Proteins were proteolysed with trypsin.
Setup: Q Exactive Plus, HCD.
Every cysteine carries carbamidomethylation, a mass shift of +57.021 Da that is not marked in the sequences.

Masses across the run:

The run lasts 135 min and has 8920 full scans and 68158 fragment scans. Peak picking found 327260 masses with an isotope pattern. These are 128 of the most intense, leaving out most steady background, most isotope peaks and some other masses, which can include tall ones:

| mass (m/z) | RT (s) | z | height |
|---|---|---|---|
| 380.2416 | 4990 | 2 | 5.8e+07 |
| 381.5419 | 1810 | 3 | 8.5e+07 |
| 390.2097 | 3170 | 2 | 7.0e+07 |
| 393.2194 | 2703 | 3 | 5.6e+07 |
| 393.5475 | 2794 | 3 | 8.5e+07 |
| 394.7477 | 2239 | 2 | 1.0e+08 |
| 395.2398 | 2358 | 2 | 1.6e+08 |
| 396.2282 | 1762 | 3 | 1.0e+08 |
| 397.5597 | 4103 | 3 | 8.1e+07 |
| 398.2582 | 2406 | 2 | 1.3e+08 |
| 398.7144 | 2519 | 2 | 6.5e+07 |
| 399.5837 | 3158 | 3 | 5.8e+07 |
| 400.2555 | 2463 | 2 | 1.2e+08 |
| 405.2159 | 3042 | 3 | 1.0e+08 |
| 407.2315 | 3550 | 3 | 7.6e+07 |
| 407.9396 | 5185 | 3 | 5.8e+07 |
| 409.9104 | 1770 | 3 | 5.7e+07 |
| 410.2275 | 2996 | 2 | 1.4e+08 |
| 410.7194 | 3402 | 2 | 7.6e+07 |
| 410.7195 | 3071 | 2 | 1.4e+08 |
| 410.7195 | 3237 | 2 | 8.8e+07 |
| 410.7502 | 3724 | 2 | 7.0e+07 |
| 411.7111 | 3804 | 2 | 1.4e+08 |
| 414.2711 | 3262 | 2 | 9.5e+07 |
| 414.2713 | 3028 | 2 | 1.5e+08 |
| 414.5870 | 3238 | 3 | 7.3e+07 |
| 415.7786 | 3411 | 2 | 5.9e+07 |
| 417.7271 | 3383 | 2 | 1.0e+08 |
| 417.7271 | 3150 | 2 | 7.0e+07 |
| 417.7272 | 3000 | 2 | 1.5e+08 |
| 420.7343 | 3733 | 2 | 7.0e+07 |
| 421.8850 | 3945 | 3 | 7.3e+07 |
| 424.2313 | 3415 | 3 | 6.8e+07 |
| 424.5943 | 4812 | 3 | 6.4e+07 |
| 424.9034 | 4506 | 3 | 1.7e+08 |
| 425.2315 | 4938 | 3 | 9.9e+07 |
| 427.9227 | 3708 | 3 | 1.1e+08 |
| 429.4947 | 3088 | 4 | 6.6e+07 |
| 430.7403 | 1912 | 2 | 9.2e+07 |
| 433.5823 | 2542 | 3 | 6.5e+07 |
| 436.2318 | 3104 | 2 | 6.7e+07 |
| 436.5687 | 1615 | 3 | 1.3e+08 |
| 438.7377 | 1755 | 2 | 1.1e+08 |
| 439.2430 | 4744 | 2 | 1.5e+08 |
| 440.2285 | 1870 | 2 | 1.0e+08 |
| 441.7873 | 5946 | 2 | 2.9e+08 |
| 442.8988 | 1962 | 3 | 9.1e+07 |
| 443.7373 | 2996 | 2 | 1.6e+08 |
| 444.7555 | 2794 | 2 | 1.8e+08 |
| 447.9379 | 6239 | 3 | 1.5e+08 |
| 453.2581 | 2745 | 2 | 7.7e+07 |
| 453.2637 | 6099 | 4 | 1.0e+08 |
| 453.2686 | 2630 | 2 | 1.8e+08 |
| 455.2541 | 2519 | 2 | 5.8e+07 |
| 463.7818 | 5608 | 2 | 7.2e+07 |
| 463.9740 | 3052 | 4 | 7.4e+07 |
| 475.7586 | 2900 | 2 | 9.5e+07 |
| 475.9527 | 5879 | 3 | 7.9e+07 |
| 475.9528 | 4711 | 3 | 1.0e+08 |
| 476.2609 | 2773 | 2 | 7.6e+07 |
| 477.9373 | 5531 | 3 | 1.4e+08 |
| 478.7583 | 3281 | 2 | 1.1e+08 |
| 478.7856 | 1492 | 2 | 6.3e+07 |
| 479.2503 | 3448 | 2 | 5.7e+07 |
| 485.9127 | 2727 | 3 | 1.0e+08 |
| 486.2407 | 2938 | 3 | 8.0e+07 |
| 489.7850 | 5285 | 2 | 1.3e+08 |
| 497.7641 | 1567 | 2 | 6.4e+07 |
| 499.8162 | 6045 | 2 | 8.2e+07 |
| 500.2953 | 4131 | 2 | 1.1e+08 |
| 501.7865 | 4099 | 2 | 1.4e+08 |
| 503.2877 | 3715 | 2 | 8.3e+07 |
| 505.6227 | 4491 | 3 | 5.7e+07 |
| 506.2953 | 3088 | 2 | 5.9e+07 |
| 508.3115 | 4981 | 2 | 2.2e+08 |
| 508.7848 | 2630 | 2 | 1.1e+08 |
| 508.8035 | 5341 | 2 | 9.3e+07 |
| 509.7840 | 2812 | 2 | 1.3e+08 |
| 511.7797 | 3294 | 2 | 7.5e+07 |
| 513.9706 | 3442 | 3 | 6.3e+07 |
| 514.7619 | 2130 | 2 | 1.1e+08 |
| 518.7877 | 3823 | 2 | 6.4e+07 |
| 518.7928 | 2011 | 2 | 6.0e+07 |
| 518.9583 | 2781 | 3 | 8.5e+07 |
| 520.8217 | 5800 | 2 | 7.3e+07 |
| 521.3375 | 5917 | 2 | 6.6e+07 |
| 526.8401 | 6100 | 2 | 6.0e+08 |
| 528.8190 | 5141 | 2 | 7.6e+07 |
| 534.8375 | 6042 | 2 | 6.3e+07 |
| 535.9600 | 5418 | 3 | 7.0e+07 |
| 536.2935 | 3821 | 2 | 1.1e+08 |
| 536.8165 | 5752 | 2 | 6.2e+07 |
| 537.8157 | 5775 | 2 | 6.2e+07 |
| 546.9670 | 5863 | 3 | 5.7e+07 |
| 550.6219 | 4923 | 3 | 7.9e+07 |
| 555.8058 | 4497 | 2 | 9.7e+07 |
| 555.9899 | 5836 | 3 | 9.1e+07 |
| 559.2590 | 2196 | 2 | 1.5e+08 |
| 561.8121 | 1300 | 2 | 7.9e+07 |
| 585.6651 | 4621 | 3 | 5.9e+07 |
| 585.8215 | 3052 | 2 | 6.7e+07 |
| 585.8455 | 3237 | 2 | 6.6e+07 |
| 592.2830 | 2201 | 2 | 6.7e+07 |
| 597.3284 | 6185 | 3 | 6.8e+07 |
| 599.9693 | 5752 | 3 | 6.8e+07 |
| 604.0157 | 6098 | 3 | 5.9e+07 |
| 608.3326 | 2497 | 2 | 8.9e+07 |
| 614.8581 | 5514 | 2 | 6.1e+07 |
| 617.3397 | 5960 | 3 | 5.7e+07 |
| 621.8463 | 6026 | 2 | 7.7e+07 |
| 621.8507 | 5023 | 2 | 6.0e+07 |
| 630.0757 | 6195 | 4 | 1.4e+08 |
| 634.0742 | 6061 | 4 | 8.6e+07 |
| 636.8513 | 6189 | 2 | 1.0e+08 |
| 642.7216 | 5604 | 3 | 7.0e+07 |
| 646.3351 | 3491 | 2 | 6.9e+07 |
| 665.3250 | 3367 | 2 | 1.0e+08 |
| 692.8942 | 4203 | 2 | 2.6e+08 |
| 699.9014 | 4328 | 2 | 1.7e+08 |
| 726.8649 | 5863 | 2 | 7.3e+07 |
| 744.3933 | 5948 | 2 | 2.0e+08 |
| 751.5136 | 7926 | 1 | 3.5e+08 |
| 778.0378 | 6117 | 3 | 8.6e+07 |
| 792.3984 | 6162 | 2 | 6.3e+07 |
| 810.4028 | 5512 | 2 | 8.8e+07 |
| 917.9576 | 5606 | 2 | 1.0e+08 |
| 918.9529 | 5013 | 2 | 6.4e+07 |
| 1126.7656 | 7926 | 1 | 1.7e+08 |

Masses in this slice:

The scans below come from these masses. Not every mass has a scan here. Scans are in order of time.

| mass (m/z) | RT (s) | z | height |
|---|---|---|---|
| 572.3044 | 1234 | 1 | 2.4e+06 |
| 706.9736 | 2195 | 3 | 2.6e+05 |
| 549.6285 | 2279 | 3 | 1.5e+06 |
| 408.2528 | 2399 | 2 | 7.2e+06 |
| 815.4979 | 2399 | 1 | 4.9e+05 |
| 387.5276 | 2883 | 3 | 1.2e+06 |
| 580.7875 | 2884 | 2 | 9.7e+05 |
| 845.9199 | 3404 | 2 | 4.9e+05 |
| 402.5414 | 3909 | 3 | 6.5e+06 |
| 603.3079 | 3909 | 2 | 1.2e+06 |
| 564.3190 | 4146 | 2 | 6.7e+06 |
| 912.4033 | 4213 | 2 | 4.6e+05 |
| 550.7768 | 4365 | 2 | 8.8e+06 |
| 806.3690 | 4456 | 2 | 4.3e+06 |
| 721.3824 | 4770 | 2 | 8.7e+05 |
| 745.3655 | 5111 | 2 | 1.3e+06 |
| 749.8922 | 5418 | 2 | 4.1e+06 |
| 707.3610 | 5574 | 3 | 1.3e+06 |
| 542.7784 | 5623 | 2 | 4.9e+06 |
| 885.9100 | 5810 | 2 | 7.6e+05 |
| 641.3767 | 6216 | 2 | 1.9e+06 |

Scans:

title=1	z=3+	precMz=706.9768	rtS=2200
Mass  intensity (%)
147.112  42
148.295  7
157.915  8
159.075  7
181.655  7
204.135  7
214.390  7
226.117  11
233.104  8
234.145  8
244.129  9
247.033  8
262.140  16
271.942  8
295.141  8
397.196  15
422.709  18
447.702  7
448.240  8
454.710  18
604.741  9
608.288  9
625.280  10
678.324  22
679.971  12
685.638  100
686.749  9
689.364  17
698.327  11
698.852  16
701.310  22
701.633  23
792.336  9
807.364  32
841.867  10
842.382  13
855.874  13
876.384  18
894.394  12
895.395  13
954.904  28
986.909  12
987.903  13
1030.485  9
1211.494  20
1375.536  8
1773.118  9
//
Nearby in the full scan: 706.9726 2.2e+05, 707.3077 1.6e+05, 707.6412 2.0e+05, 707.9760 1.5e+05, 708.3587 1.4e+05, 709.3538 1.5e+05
Potential peptides:
1. RYQ[Deamidated]SAAESMADDREVM[Oxidation]DK, probability 95%
Explained peaks:
ion	m/z
y1	147.112
int. SA	159.075
y2-H2O	244.129
y2	262.140
b5-H2O++	295.141
y6++	397.196
y7-CH4SO++	422.709
b8++	447.702
y7++	454.710
y10-NH3++	604.741
b6	678.324
precursor-CH4SO+++	685.638
y14++	792.336
b7	807.364
b15++	855.874
b8-H2O	876.384
b8	894.394
b8 M+1	895.395
b17++	986.909
y9-CH4SO	1030.485
b11	1211.494

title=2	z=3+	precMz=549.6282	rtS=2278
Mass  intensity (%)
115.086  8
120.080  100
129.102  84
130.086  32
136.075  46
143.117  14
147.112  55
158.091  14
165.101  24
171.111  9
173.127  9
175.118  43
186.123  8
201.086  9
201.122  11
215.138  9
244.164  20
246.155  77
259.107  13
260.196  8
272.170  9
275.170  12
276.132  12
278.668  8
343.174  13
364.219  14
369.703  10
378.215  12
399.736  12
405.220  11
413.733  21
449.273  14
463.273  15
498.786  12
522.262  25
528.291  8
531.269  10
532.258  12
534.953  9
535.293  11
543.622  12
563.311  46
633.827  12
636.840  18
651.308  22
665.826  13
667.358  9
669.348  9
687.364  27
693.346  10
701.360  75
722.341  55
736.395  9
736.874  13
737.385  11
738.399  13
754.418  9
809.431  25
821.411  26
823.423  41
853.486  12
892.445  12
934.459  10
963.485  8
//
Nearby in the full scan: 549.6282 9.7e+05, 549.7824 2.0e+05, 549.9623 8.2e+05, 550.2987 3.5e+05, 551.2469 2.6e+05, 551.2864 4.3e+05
Potential peptides:
1. ARRATQAAVAEFEAR, probability 99%
Explained peaks:
ion	m/z
imm(F)	120.080
int. AV-CO	143.117
y1-NH3	158.091
int. AV	171.111
y1	175.118
int. AE	201.086
y2	246.155
b5++	278.668
b7-NH3++	369.703
b7++	378.215
b8-NH3++	405.220
b8++	413.733
b10++	498.786
y4	522.262
precursor-H2O+++	543.622
b11++	563.311
b12++	636.840
y5	651.308
b6-NH3	667.358
b13++	701.360
y6	722.341
b14++	736.874
b7-NH3	738.399
b8-NH3	809.431
y7	821.411
y8	892.445
y9	963.485

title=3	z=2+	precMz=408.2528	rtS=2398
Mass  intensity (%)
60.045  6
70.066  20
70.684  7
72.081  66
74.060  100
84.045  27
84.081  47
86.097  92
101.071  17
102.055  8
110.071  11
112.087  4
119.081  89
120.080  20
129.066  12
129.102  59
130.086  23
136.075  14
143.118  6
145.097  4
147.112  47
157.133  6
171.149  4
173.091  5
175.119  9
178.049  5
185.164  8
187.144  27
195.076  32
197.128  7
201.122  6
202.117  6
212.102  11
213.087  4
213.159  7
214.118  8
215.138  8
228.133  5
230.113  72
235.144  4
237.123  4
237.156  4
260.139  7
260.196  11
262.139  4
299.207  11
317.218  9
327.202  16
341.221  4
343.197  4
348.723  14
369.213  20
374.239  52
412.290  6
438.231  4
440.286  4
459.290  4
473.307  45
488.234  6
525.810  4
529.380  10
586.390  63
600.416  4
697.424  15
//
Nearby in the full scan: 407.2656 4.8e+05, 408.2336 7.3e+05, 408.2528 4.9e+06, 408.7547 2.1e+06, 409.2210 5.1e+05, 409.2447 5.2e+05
Potential peptides:
1. TQIVGGLK, probability 99%
Explained peaks:
ion	m/z
imm(V)	72.081
a1	74.060
imm(Q-NH3)	84.045
imm(K-NH3)	84.081
imm(L/I)	86.097
imm(Q)	101.071
y1-H2O	129.102
y1-NH3	130.086
y1	147.112
int. IV-CO	185.164
a2	202.117
b2-H2O	212.102
b2-NH3	213.087
int. IV	213.159
int. VGG	214.118
int. GGL	228.133
b2	230.113
y5++	237.156
y2	260.196
y3-H2O	299.207
y3	317.218
int. IVGG	327.202
b3	343.197
y4	374.239
y5	473.307
y6	586.390
y7-NH3	697.424

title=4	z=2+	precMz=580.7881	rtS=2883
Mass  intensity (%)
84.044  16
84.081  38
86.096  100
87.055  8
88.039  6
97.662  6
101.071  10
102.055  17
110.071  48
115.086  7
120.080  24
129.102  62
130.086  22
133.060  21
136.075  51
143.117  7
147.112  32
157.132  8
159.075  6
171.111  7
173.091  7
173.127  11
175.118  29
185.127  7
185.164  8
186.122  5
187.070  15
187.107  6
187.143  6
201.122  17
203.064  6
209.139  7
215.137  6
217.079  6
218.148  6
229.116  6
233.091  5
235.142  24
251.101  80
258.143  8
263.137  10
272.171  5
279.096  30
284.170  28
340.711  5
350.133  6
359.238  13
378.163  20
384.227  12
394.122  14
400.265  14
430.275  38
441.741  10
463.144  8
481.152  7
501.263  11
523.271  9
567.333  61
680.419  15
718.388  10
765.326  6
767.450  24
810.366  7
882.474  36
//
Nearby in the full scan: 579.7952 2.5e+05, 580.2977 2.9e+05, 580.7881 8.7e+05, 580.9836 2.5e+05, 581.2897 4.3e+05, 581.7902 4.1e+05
Potential peptides:
1. DYDSLHAAIR, probability 99%
Explained peaks:
ion	m/z
imm(L/I)	86.096
a1	88.039
imm(H)	110.071
imm(Y)	136.075
int. AI-CO	157.132
int. SL-CO	173.127
y1	175.118
int. AI	185.127
int. SL	201.122
int. DS	203.064
a2	251.101
b2	279.096
y5++	284.170
y6++	340.711
y3	359.238
y7++	384.227
b3	394.122
y4	430.275
y8++	441.741
b4-H2O	463.144
b4	481.152
y9++	523.271
y5	567.333
y6	680.419
y7	767.450
y8	882.474

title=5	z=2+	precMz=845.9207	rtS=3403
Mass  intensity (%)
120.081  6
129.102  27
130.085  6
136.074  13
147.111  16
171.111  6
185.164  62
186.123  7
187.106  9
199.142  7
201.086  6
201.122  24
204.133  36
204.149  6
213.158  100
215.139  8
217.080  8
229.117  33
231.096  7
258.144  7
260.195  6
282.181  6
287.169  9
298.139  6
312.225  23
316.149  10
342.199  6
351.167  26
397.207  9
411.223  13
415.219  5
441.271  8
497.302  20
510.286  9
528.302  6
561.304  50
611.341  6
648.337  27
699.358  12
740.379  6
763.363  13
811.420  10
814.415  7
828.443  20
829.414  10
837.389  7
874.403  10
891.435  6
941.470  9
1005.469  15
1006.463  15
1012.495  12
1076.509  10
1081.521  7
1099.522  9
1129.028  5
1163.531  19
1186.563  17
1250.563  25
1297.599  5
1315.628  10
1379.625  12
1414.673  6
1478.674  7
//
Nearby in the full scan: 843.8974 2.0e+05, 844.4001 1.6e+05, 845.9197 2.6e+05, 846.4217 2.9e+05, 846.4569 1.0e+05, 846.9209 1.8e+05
Potential peptides:
1. LVVESSANQDSPLM[Oxidation]GK, probability 99%
Explained peaks:
ion	m/z
y1-H2O	129.102
y1-NH3	130.085
y1	147.111
a2	185.164
y2-H2O	186.123
y2-NH3	187.106
int. VV	199.142
int. VE-CO	201.122
y2	204.133
b2	213.158
int. ES	217.080
int. VE	229.117
y3-CH4SO	287.169
int. VES-H2O	298.139
b3	312.225
int. VES	316.149
y3	351.167
int. VVES	415.219
b4	441.271
b5-H2O	510.286
b5	528.302
y5	561.304
y6	648.337
y7	763.363
y8-NH3	874.403
y8	891.435
y9-CH4SO	941.470
y9	1005.469
y10	1076.509
y11	1163.531
y12-CH4SO	1186.563
y12	1250.563
y13	1379.625
y14-CH4SO	1414.673
y14	1478.674

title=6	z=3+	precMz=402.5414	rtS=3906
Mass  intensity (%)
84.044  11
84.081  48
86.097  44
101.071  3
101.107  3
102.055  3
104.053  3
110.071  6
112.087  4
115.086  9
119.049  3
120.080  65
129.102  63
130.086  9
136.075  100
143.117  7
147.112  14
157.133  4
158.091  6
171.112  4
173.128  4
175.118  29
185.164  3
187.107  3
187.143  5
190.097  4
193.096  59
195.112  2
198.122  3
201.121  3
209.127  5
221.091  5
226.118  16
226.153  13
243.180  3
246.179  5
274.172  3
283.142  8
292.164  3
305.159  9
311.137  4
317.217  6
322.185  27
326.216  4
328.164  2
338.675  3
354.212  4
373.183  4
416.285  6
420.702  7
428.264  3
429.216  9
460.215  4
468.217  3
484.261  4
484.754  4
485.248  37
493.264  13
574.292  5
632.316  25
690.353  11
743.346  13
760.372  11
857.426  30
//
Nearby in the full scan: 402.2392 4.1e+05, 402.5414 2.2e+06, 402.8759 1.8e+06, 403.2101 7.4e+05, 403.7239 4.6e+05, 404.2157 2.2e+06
Potential peptides:
1. GYKPQFYFR, probability 99%
Explained peaks:
ion	m/z
imm(Q-NH3)	84.044
imm(K-NH3)	84.081
imm(Q)	101.071
imm(K)	101.107
imm(R-NH3)	112.087
imm(F)	120.080
imm(Y)	136.075
y1-NH3	158.091
y1	175.118
a2	193.096
int. PQ-CO	198.122
b2	221.091
int. PQ	226.118
int. KP	226.153
int. FY-CO	283.142
int. YK	292.164
y2-NH3	305.159
int. FY	311.137
y2	322.185
int. KPQ	354.212
int. PQF	373.183
y6-NH3++	420.702
y6++	429.216
y3-NH3	468.217
y7-NH3++	484.754
y3	485.248
y7++	493.264
b5	574.292
y4	632.316
y5-NH3	743.346
y5	760.372
y6	857.426

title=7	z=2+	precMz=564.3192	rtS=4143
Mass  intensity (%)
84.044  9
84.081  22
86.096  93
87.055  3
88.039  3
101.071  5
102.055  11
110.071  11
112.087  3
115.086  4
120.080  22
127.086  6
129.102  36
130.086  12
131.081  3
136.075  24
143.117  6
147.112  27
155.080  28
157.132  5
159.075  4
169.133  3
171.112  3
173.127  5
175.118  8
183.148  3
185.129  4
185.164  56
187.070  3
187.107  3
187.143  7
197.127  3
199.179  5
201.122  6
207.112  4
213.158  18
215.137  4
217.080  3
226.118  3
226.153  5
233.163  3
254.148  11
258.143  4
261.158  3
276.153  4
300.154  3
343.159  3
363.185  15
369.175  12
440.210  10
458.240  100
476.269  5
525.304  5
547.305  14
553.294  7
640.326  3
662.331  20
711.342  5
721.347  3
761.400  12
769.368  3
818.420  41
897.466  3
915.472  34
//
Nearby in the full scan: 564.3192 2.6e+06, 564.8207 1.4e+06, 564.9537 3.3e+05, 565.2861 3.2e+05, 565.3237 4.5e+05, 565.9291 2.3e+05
Potential peptides:
1. VLPGVDAISEK, probability 99%
Explained peaks:
ion	m/z
imm(E-H2O)	84.044
imm(K-NH3)	84.081
imm(L/I)	86.096
imm(D)	88.039
imm(E)	102.055
int. PG-CO	127.086
y1-H2O	129.102
y1-NH3	130.086
y1	147.112
int. PG	155.080
int. AI-CO	157.132
int. DA-CO	159.075
int. IS-CO	173.127
int. AI	185.129
a2	185.164
int. DA	187.070
int. IS	201.122
b2	213.158
int. SE	217.080
int. PGV	254.148
y2-H2O	258.143
y2	276.153
int. DAI	300.154
int. GVDA	343.159
y3	363.185
int. PGVD	369.175
int. PGVDA	440.210
y9++	458.240
y4	476.269
y5	547.305
int. PGVDAI	553.294
y6	662.331
y7	761.400
y8	818.420
y9-H2O	897.466
y9	915.472

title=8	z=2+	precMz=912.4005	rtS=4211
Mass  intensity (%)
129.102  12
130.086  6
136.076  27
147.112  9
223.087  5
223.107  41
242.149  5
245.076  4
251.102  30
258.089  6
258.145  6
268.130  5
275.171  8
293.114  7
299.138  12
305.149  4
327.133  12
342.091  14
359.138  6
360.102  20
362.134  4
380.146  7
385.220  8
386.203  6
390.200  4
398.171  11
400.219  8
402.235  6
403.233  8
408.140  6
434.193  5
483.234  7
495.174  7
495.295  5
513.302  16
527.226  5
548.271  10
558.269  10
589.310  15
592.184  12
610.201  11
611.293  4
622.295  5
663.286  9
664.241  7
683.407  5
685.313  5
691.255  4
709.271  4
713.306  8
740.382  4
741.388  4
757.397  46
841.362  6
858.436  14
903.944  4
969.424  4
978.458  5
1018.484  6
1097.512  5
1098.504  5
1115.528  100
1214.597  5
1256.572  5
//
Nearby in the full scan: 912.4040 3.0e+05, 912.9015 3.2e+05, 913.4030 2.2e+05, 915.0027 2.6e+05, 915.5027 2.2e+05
Potential peptides:
1. SYEDDVPCTPAWQQK, probability 99%
Explained peaks:
ion	m/z
y1-H2O	129.102
y1-NH3	130.086
imm(Y)	136.076
y1	147.112
a2	223.107
int. ED	245.076
b2	251.102
int. PC	258.089
y2-NH3	258.145
y2	275.171
int. YE	293.114
int. EDD-H2O	342.091
int. PCT	359.138
int. EDD	360.102
b3-H2O	362.134
b3	380.146
y3-H2O	385.220
y3-NH3	386.203
y3	403.233
int. YED	408.140
int. PAWQ	483.234
b4	495.174
int. PCTPA	527.226
y9++	558.269
y4	589.310
b5-H2O	592.184
b5	610.201
int. PAWQQ	611.293
b6-H2O	691.255
b6	709.271
int. PCTPAW	713.306
y6-NH3	740.382
y6	757.397
y7	858.436
y8	1018.484
y9-H2O	1097.512
y9-NH3	1098.504
y9	1115.528
y10	1214.597

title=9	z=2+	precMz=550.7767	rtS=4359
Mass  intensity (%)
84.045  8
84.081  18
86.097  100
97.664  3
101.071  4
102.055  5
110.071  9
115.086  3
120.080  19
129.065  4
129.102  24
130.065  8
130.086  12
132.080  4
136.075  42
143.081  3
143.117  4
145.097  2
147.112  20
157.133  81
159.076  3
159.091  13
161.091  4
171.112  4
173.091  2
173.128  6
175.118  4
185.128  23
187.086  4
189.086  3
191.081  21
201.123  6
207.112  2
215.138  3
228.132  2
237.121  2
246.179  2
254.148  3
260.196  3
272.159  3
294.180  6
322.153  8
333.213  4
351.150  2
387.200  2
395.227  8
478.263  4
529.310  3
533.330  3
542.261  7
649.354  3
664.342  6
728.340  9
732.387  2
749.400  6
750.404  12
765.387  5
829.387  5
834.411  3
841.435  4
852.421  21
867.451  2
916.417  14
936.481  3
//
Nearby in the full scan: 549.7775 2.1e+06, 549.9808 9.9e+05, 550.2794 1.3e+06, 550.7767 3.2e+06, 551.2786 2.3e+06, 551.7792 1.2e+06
Potential peptides:
1. ALSTWM[Oxidation]TFK, probability 99%
Explained peaks:
ion	m/z
imm(K-NH3)	84.081
imm(L/I)	86.097
imm(F)	120.080
y1-H2O	129.102
y1-NH3	130.086
y1	147.112
a2	157.133
imm(W)	159.091
int. ST-CO	161.091
int. LS-CO	173.128
b2	185.128
int. ST	189.086
int. LS	201.123
b3-H2O	254.148
b3	272.159
y2	294.180
y3	395.227
y4-CH4SO	478.263
y4	542.261
y5-CH4SO	664.342
y5	728.340
y6-CH4SO	765.387
y6	829.387
y7-CH4SO	852.421
y7	916.417

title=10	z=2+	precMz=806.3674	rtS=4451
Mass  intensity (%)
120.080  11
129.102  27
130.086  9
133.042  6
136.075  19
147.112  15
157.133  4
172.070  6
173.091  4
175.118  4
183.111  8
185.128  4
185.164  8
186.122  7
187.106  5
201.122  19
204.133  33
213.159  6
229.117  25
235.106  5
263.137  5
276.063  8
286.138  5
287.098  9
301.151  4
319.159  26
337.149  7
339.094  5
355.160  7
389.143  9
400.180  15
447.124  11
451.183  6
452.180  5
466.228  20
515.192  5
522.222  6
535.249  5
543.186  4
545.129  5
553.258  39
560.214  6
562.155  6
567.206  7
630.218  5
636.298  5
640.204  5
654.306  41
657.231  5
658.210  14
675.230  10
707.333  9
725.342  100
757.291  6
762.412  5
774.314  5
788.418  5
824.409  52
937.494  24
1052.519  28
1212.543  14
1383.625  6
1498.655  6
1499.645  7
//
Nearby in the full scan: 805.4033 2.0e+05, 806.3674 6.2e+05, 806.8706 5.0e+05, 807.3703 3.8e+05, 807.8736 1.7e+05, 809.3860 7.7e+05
Potential peptides:
1. IDGNCDLVATSFDGK, probability 99%
Explained peaks:
ion	m/z
imm(F)	120.080
y1-H2O	129.102
y1-NH3	130.086
imm(C(cam))	133.042
y1	147.112
int. GN	172.070
int. AT	173.091
int. LV-CO	185.164
y2-H2O	186.122
y2-NH3	187.106
a2	201.122
y2	204.133
int. LV	213.159
b2	229.117
int. SF	235.106
int. CD	276.063
b3	286.138
int. DGN	287.098
y3-H2O	301.151
y3	319.159
b4	400.180
int. DGNC	447.124
int. TSFD	451.183
y4	466.228
y5-H2O	535.249
b5-NH3	543.186
y5	553.258
b5	560.214
y6-H2O	636.298
y6	654.306
b6-H2O	657.231
b6-NH3	658.210
b6	675.230
y7-H2O	707.333
y7	725.342
y8	824.409
y9	937.494
y10	1052.519
y11	1212.543
y13	1383.625

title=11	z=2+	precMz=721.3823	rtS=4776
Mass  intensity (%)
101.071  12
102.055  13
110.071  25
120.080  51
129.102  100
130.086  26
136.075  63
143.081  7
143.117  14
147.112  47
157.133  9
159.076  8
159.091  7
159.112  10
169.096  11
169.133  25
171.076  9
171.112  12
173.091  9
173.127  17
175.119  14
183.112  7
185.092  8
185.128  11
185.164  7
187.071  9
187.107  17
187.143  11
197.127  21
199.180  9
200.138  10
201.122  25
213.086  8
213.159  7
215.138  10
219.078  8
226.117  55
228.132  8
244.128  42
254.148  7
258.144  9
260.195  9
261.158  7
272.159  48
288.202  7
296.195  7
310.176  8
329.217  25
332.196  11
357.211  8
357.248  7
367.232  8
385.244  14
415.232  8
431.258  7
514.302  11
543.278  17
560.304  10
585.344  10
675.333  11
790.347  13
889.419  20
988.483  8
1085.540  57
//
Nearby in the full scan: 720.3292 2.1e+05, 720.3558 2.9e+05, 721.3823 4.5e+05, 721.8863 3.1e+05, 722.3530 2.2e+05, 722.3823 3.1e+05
Potential peptides:
1. VSGLPVVDDEGNLK, probability 99%
Explained peaks:
ion	m/z
imm(E)	102.055
y1-H2O	129.102
y1-NH3	130.086
y1	147.112
a2	159.112
b2-H2O	169.096
b2	187.107
b3-H2O	226.117
b3	244.128
int. SGL	258.144
y2	260.195
int. PVV	296.195
a4	329.217
b4	357.211
int. GLPV	367.232
y4	431.258
y10++	543.278
y5	560.304
y6	675.333
y7	790.347
y8	889.419
y9	988.483
y10	1085.540

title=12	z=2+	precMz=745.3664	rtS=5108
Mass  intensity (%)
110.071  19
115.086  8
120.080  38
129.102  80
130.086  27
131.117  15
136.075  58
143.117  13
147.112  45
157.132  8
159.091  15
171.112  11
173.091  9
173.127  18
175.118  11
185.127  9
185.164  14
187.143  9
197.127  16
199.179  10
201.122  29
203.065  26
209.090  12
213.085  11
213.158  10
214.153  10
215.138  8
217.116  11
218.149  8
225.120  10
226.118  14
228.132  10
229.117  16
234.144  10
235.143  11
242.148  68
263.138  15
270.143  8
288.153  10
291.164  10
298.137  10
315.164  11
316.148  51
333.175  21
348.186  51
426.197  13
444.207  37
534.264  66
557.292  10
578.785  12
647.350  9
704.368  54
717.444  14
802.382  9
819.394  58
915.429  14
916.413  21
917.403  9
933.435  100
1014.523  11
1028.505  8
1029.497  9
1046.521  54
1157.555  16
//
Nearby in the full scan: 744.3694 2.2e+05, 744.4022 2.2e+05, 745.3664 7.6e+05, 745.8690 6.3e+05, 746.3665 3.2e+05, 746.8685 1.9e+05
Potential peptides:
1. SDLQINDGIWGGSK, probability 99%
Explained peaks:
ion	m/z
y1-H2O	129.102
y1-NH3	130.086
int. GI-CO	143.117
y1	147.112
imm(W)	159.091
int. GI	171.112
int. DL-CO	201.122
b2	203.065
int. LQ-CO	214.153
y2-NH3	217.116
int. IN	228.132
int. DL	229.117
y2	234.144
int. LQ	242.148
a3	288.153
y3	291.164
b3-H2O	298.137
b3	316.148
y4	348.186
b4-H2O	426.197
b4	444.207
y5	534.264
b5	557.292
y11-H2O++	578.785
y6	647.350
y7	704.368
y8	819.394
y9-H2O	915.429
y9-NH3	916.413
y9	933.435
y10-H2O	1028.505
y10-NH3	1029.497
y10	1046.521
y11-NH3	1157.555

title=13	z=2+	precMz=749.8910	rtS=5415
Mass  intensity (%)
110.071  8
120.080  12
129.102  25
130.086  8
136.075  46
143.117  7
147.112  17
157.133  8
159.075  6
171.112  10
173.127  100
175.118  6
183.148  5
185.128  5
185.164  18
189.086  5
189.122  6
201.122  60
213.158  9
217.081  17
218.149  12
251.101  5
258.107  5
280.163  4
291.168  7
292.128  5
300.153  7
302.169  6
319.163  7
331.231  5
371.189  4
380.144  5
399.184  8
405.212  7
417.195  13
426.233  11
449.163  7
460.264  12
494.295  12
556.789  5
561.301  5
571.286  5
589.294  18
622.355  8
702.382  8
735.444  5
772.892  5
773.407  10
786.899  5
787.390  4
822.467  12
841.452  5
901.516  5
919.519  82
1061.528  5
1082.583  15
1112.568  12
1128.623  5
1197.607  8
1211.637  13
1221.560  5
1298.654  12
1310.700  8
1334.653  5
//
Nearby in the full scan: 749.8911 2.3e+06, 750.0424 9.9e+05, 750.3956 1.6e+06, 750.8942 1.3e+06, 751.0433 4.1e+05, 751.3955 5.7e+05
Potential peptides:
1. SITDYPSIQYIAK, probability 99%
Explained peaks:
ion	m/z
y1-H2O	129.102
y1-NH3	130.086
imm(Y)	136.075
y1	147.112
int. IA-CO	157.133
a2	173.127
int. IA	185.128
int. TD-CO	189.086
b2	201.122
int. TD	217.081
y2	218.149
int. QY	292.128
b3	302.169
y3	331.231
int. TDY	380.144
b4-H2O	399.184
int. IQY	405.212
b4	417.195
int. PSIQ	426.233
y8++	460.264
y4	494.295
int. PSIQY	589.294
y5	622.355
int. PSIQYI	702.382
y7	822.467
y8-H2O	901.516
y8	919.519
y9	1082.583
y10	1197.607
y11	1298.654
b12-H2O	1334.653

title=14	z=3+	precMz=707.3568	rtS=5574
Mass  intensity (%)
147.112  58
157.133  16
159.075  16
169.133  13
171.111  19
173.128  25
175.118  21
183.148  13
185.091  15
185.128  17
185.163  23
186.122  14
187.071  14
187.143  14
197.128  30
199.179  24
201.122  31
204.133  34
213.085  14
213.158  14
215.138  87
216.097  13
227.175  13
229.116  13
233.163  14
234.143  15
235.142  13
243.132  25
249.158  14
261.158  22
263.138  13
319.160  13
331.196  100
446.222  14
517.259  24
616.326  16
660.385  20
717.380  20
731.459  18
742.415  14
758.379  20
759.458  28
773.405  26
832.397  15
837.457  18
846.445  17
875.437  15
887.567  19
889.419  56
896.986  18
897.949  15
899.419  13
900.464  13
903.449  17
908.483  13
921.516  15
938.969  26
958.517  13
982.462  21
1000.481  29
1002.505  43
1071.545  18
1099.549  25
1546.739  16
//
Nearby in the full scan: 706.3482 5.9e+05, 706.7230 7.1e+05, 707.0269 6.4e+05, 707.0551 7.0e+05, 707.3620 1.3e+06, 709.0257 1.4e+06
Potential peptides:
1. ELAN[Deamidated]GRFQTVLGDTVADPSK at M+1, probability 85%
2. something else, probability 15%
Explained peaks:
ion	m/z
y1	147.112
int. LA-CO	157.133
int. AN[Deamidated]-CO	159.075
int. LG	171.111
int. TV-CO	173.128
int. PS	185.091
int. LA	185.128
int. VL-CO	185.163
int. AN[Deamidated]	187.071
int. TV	201.122
int. DP	213.085
int. VL	213.158
a2	215.138
y2	234.143
b2	243.132
y3	331.196
y4	446.222
y5	517.259
y6	616.326
y7	717.380
y8	832.397
y9	889.419
y17++	903.449
y18++	938.969
b9-H2O	1000.481
y10	1002.505
b10-H2O	1099.549

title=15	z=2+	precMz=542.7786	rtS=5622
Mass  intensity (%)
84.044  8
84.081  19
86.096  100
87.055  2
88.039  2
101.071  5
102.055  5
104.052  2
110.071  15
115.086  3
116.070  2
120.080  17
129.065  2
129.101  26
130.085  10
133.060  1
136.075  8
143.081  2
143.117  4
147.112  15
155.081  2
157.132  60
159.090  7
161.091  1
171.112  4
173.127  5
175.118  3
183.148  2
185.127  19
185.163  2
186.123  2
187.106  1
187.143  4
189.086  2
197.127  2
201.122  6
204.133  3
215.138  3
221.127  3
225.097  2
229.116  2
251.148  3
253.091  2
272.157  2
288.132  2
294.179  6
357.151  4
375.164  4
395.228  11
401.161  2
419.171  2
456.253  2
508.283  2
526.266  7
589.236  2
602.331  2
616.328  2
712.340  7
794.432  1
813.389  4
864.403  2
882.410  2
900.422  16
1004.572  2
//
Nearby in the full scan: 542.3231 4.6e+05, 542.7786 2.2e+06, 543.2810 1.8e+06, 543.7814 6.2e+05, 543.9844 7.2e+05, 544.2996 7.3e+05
Relative to scan 9, this peptide measures about 16.00 Da lighter. Shared peaks include scan 9's b2, b3, y1, y2 and y3. Moved by the same mass: scan 9's y4 to 526.266, y5 to 712.340, y6 to 813.389, y7 to 900.422.
Potential peptides:
1. ALSTWMTFK, probability 99%
Explained peaks:
ion	m/z
imm(K-NH3)	84.081
imm(L/I)	86.096
imm(M)	104.052
imm(F)	120.080
y1-H2O	129.101
y1-NH3	130.085
y1	147.112
a2	157.132
imm(W)	159.090
int. ST-CO	161.091
int. LS-CO	173.127
b2	185.127
int. ST	189.086
int. LS	201.122
b3	272.157
int. TW	288.132
y2	294.179
int. STW-H2O	357.151
int. STW	375.164
y3	395.228
int. TWM-H2O	401.161
int. TWM	419.171
y4	526.266
y5	712.340
y6	813.389
y7-H2O	882.410
y7	900.422

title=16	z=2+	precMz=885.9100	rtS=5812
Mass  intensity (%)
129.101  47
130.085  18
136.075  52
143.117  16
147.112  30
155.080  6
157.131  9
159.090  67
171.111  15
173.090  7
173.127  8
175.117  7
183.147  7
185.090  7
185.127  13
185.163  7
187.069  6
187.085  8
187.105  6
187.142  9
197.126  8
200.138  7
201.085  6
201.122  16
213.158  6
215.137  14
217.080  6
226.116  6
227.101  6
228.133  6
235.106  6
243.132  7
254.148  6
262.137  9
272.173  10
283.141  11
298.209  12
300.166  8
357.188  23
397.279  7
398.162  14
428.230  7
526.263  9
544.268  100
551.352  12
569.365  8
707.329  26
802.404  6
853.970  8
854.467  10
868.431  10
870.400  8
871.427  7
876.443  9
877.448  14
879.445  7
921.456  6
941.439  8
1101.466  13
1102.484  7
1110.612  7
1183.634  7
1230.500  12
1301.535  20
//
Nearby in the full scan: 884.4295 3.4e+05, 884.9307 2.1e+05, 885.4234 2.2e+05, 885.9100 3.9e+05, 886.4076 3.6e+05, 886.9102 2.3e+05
Potential peptides:
1. GIWLAECAYYPGQDK, probability 99%
Explained peaks:
ion	m/z
y1-H2O	129.101
y1-NH3	130.085
imm(Y)	136.075
a2	143.117
y1	147.112
int. PG	155.080
int. LA-CO	157.131
imm(W)	159.090
b2	171.111
int. AE-CO	173.090
int. LA	185.127
int. AE	201.085
int. AY	235.106
y2	262.137
int. IW-CO	272.173
int. IW	300.166
b3	357.188
int. PGQD	398.162
y5-H2O	526.263
y5	544.268
y6	707.329
y7	870.400
y9	1101.466
y10	1230.500
y11	1301.535

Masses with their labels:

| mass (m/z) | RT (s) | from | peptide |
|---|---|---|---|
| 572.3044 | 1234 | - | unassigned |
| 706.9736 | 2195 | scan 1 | RYQ[Deamidated]SAAESMADDREVM[Oxidation]DK |
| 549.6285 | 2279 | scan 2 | ARRATQAAVAEFEAR |
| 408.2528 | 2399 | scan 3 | TQIVGGLK |
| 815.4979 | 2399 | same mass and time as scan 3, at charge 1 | TQIVGGLK |
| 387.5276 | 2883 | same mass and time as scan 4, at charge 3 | DYDSLHAAIR |
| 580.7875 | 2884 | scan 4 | DYDSLHAAIR |
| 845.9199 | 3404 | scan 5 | LVVESSANQDSPLM[Oxidation]GK |
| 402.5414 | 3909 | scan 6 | GYKPQFYFR |
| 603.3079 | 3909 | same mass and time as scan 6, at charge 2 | GYKPQFYFR |
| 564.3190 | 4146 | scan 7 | VLPGVDAISEK |
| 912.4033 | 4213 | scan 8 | SYEDDVPCTPAWQQK |
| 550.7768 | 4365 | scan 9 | ALSTWM[Oxidation]TFK |
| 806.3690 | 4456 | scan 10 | IDGNCDLVATSFDGK |
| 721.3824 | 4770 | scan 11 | VSGLPVVDDEGNLK |
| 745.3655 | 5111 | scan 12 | SDLQINDGIWGGSK |
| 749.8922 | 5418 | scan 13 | SITDYPSIQYIAK |
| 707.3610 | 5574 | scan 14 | ELAN[Deamidated]GRFQTVLGDTVADPSK at M+1 |
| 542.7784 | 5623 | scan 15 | ALSTWMTFK |
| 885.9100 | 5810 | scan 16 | GIWLAECAYYPGQDK |
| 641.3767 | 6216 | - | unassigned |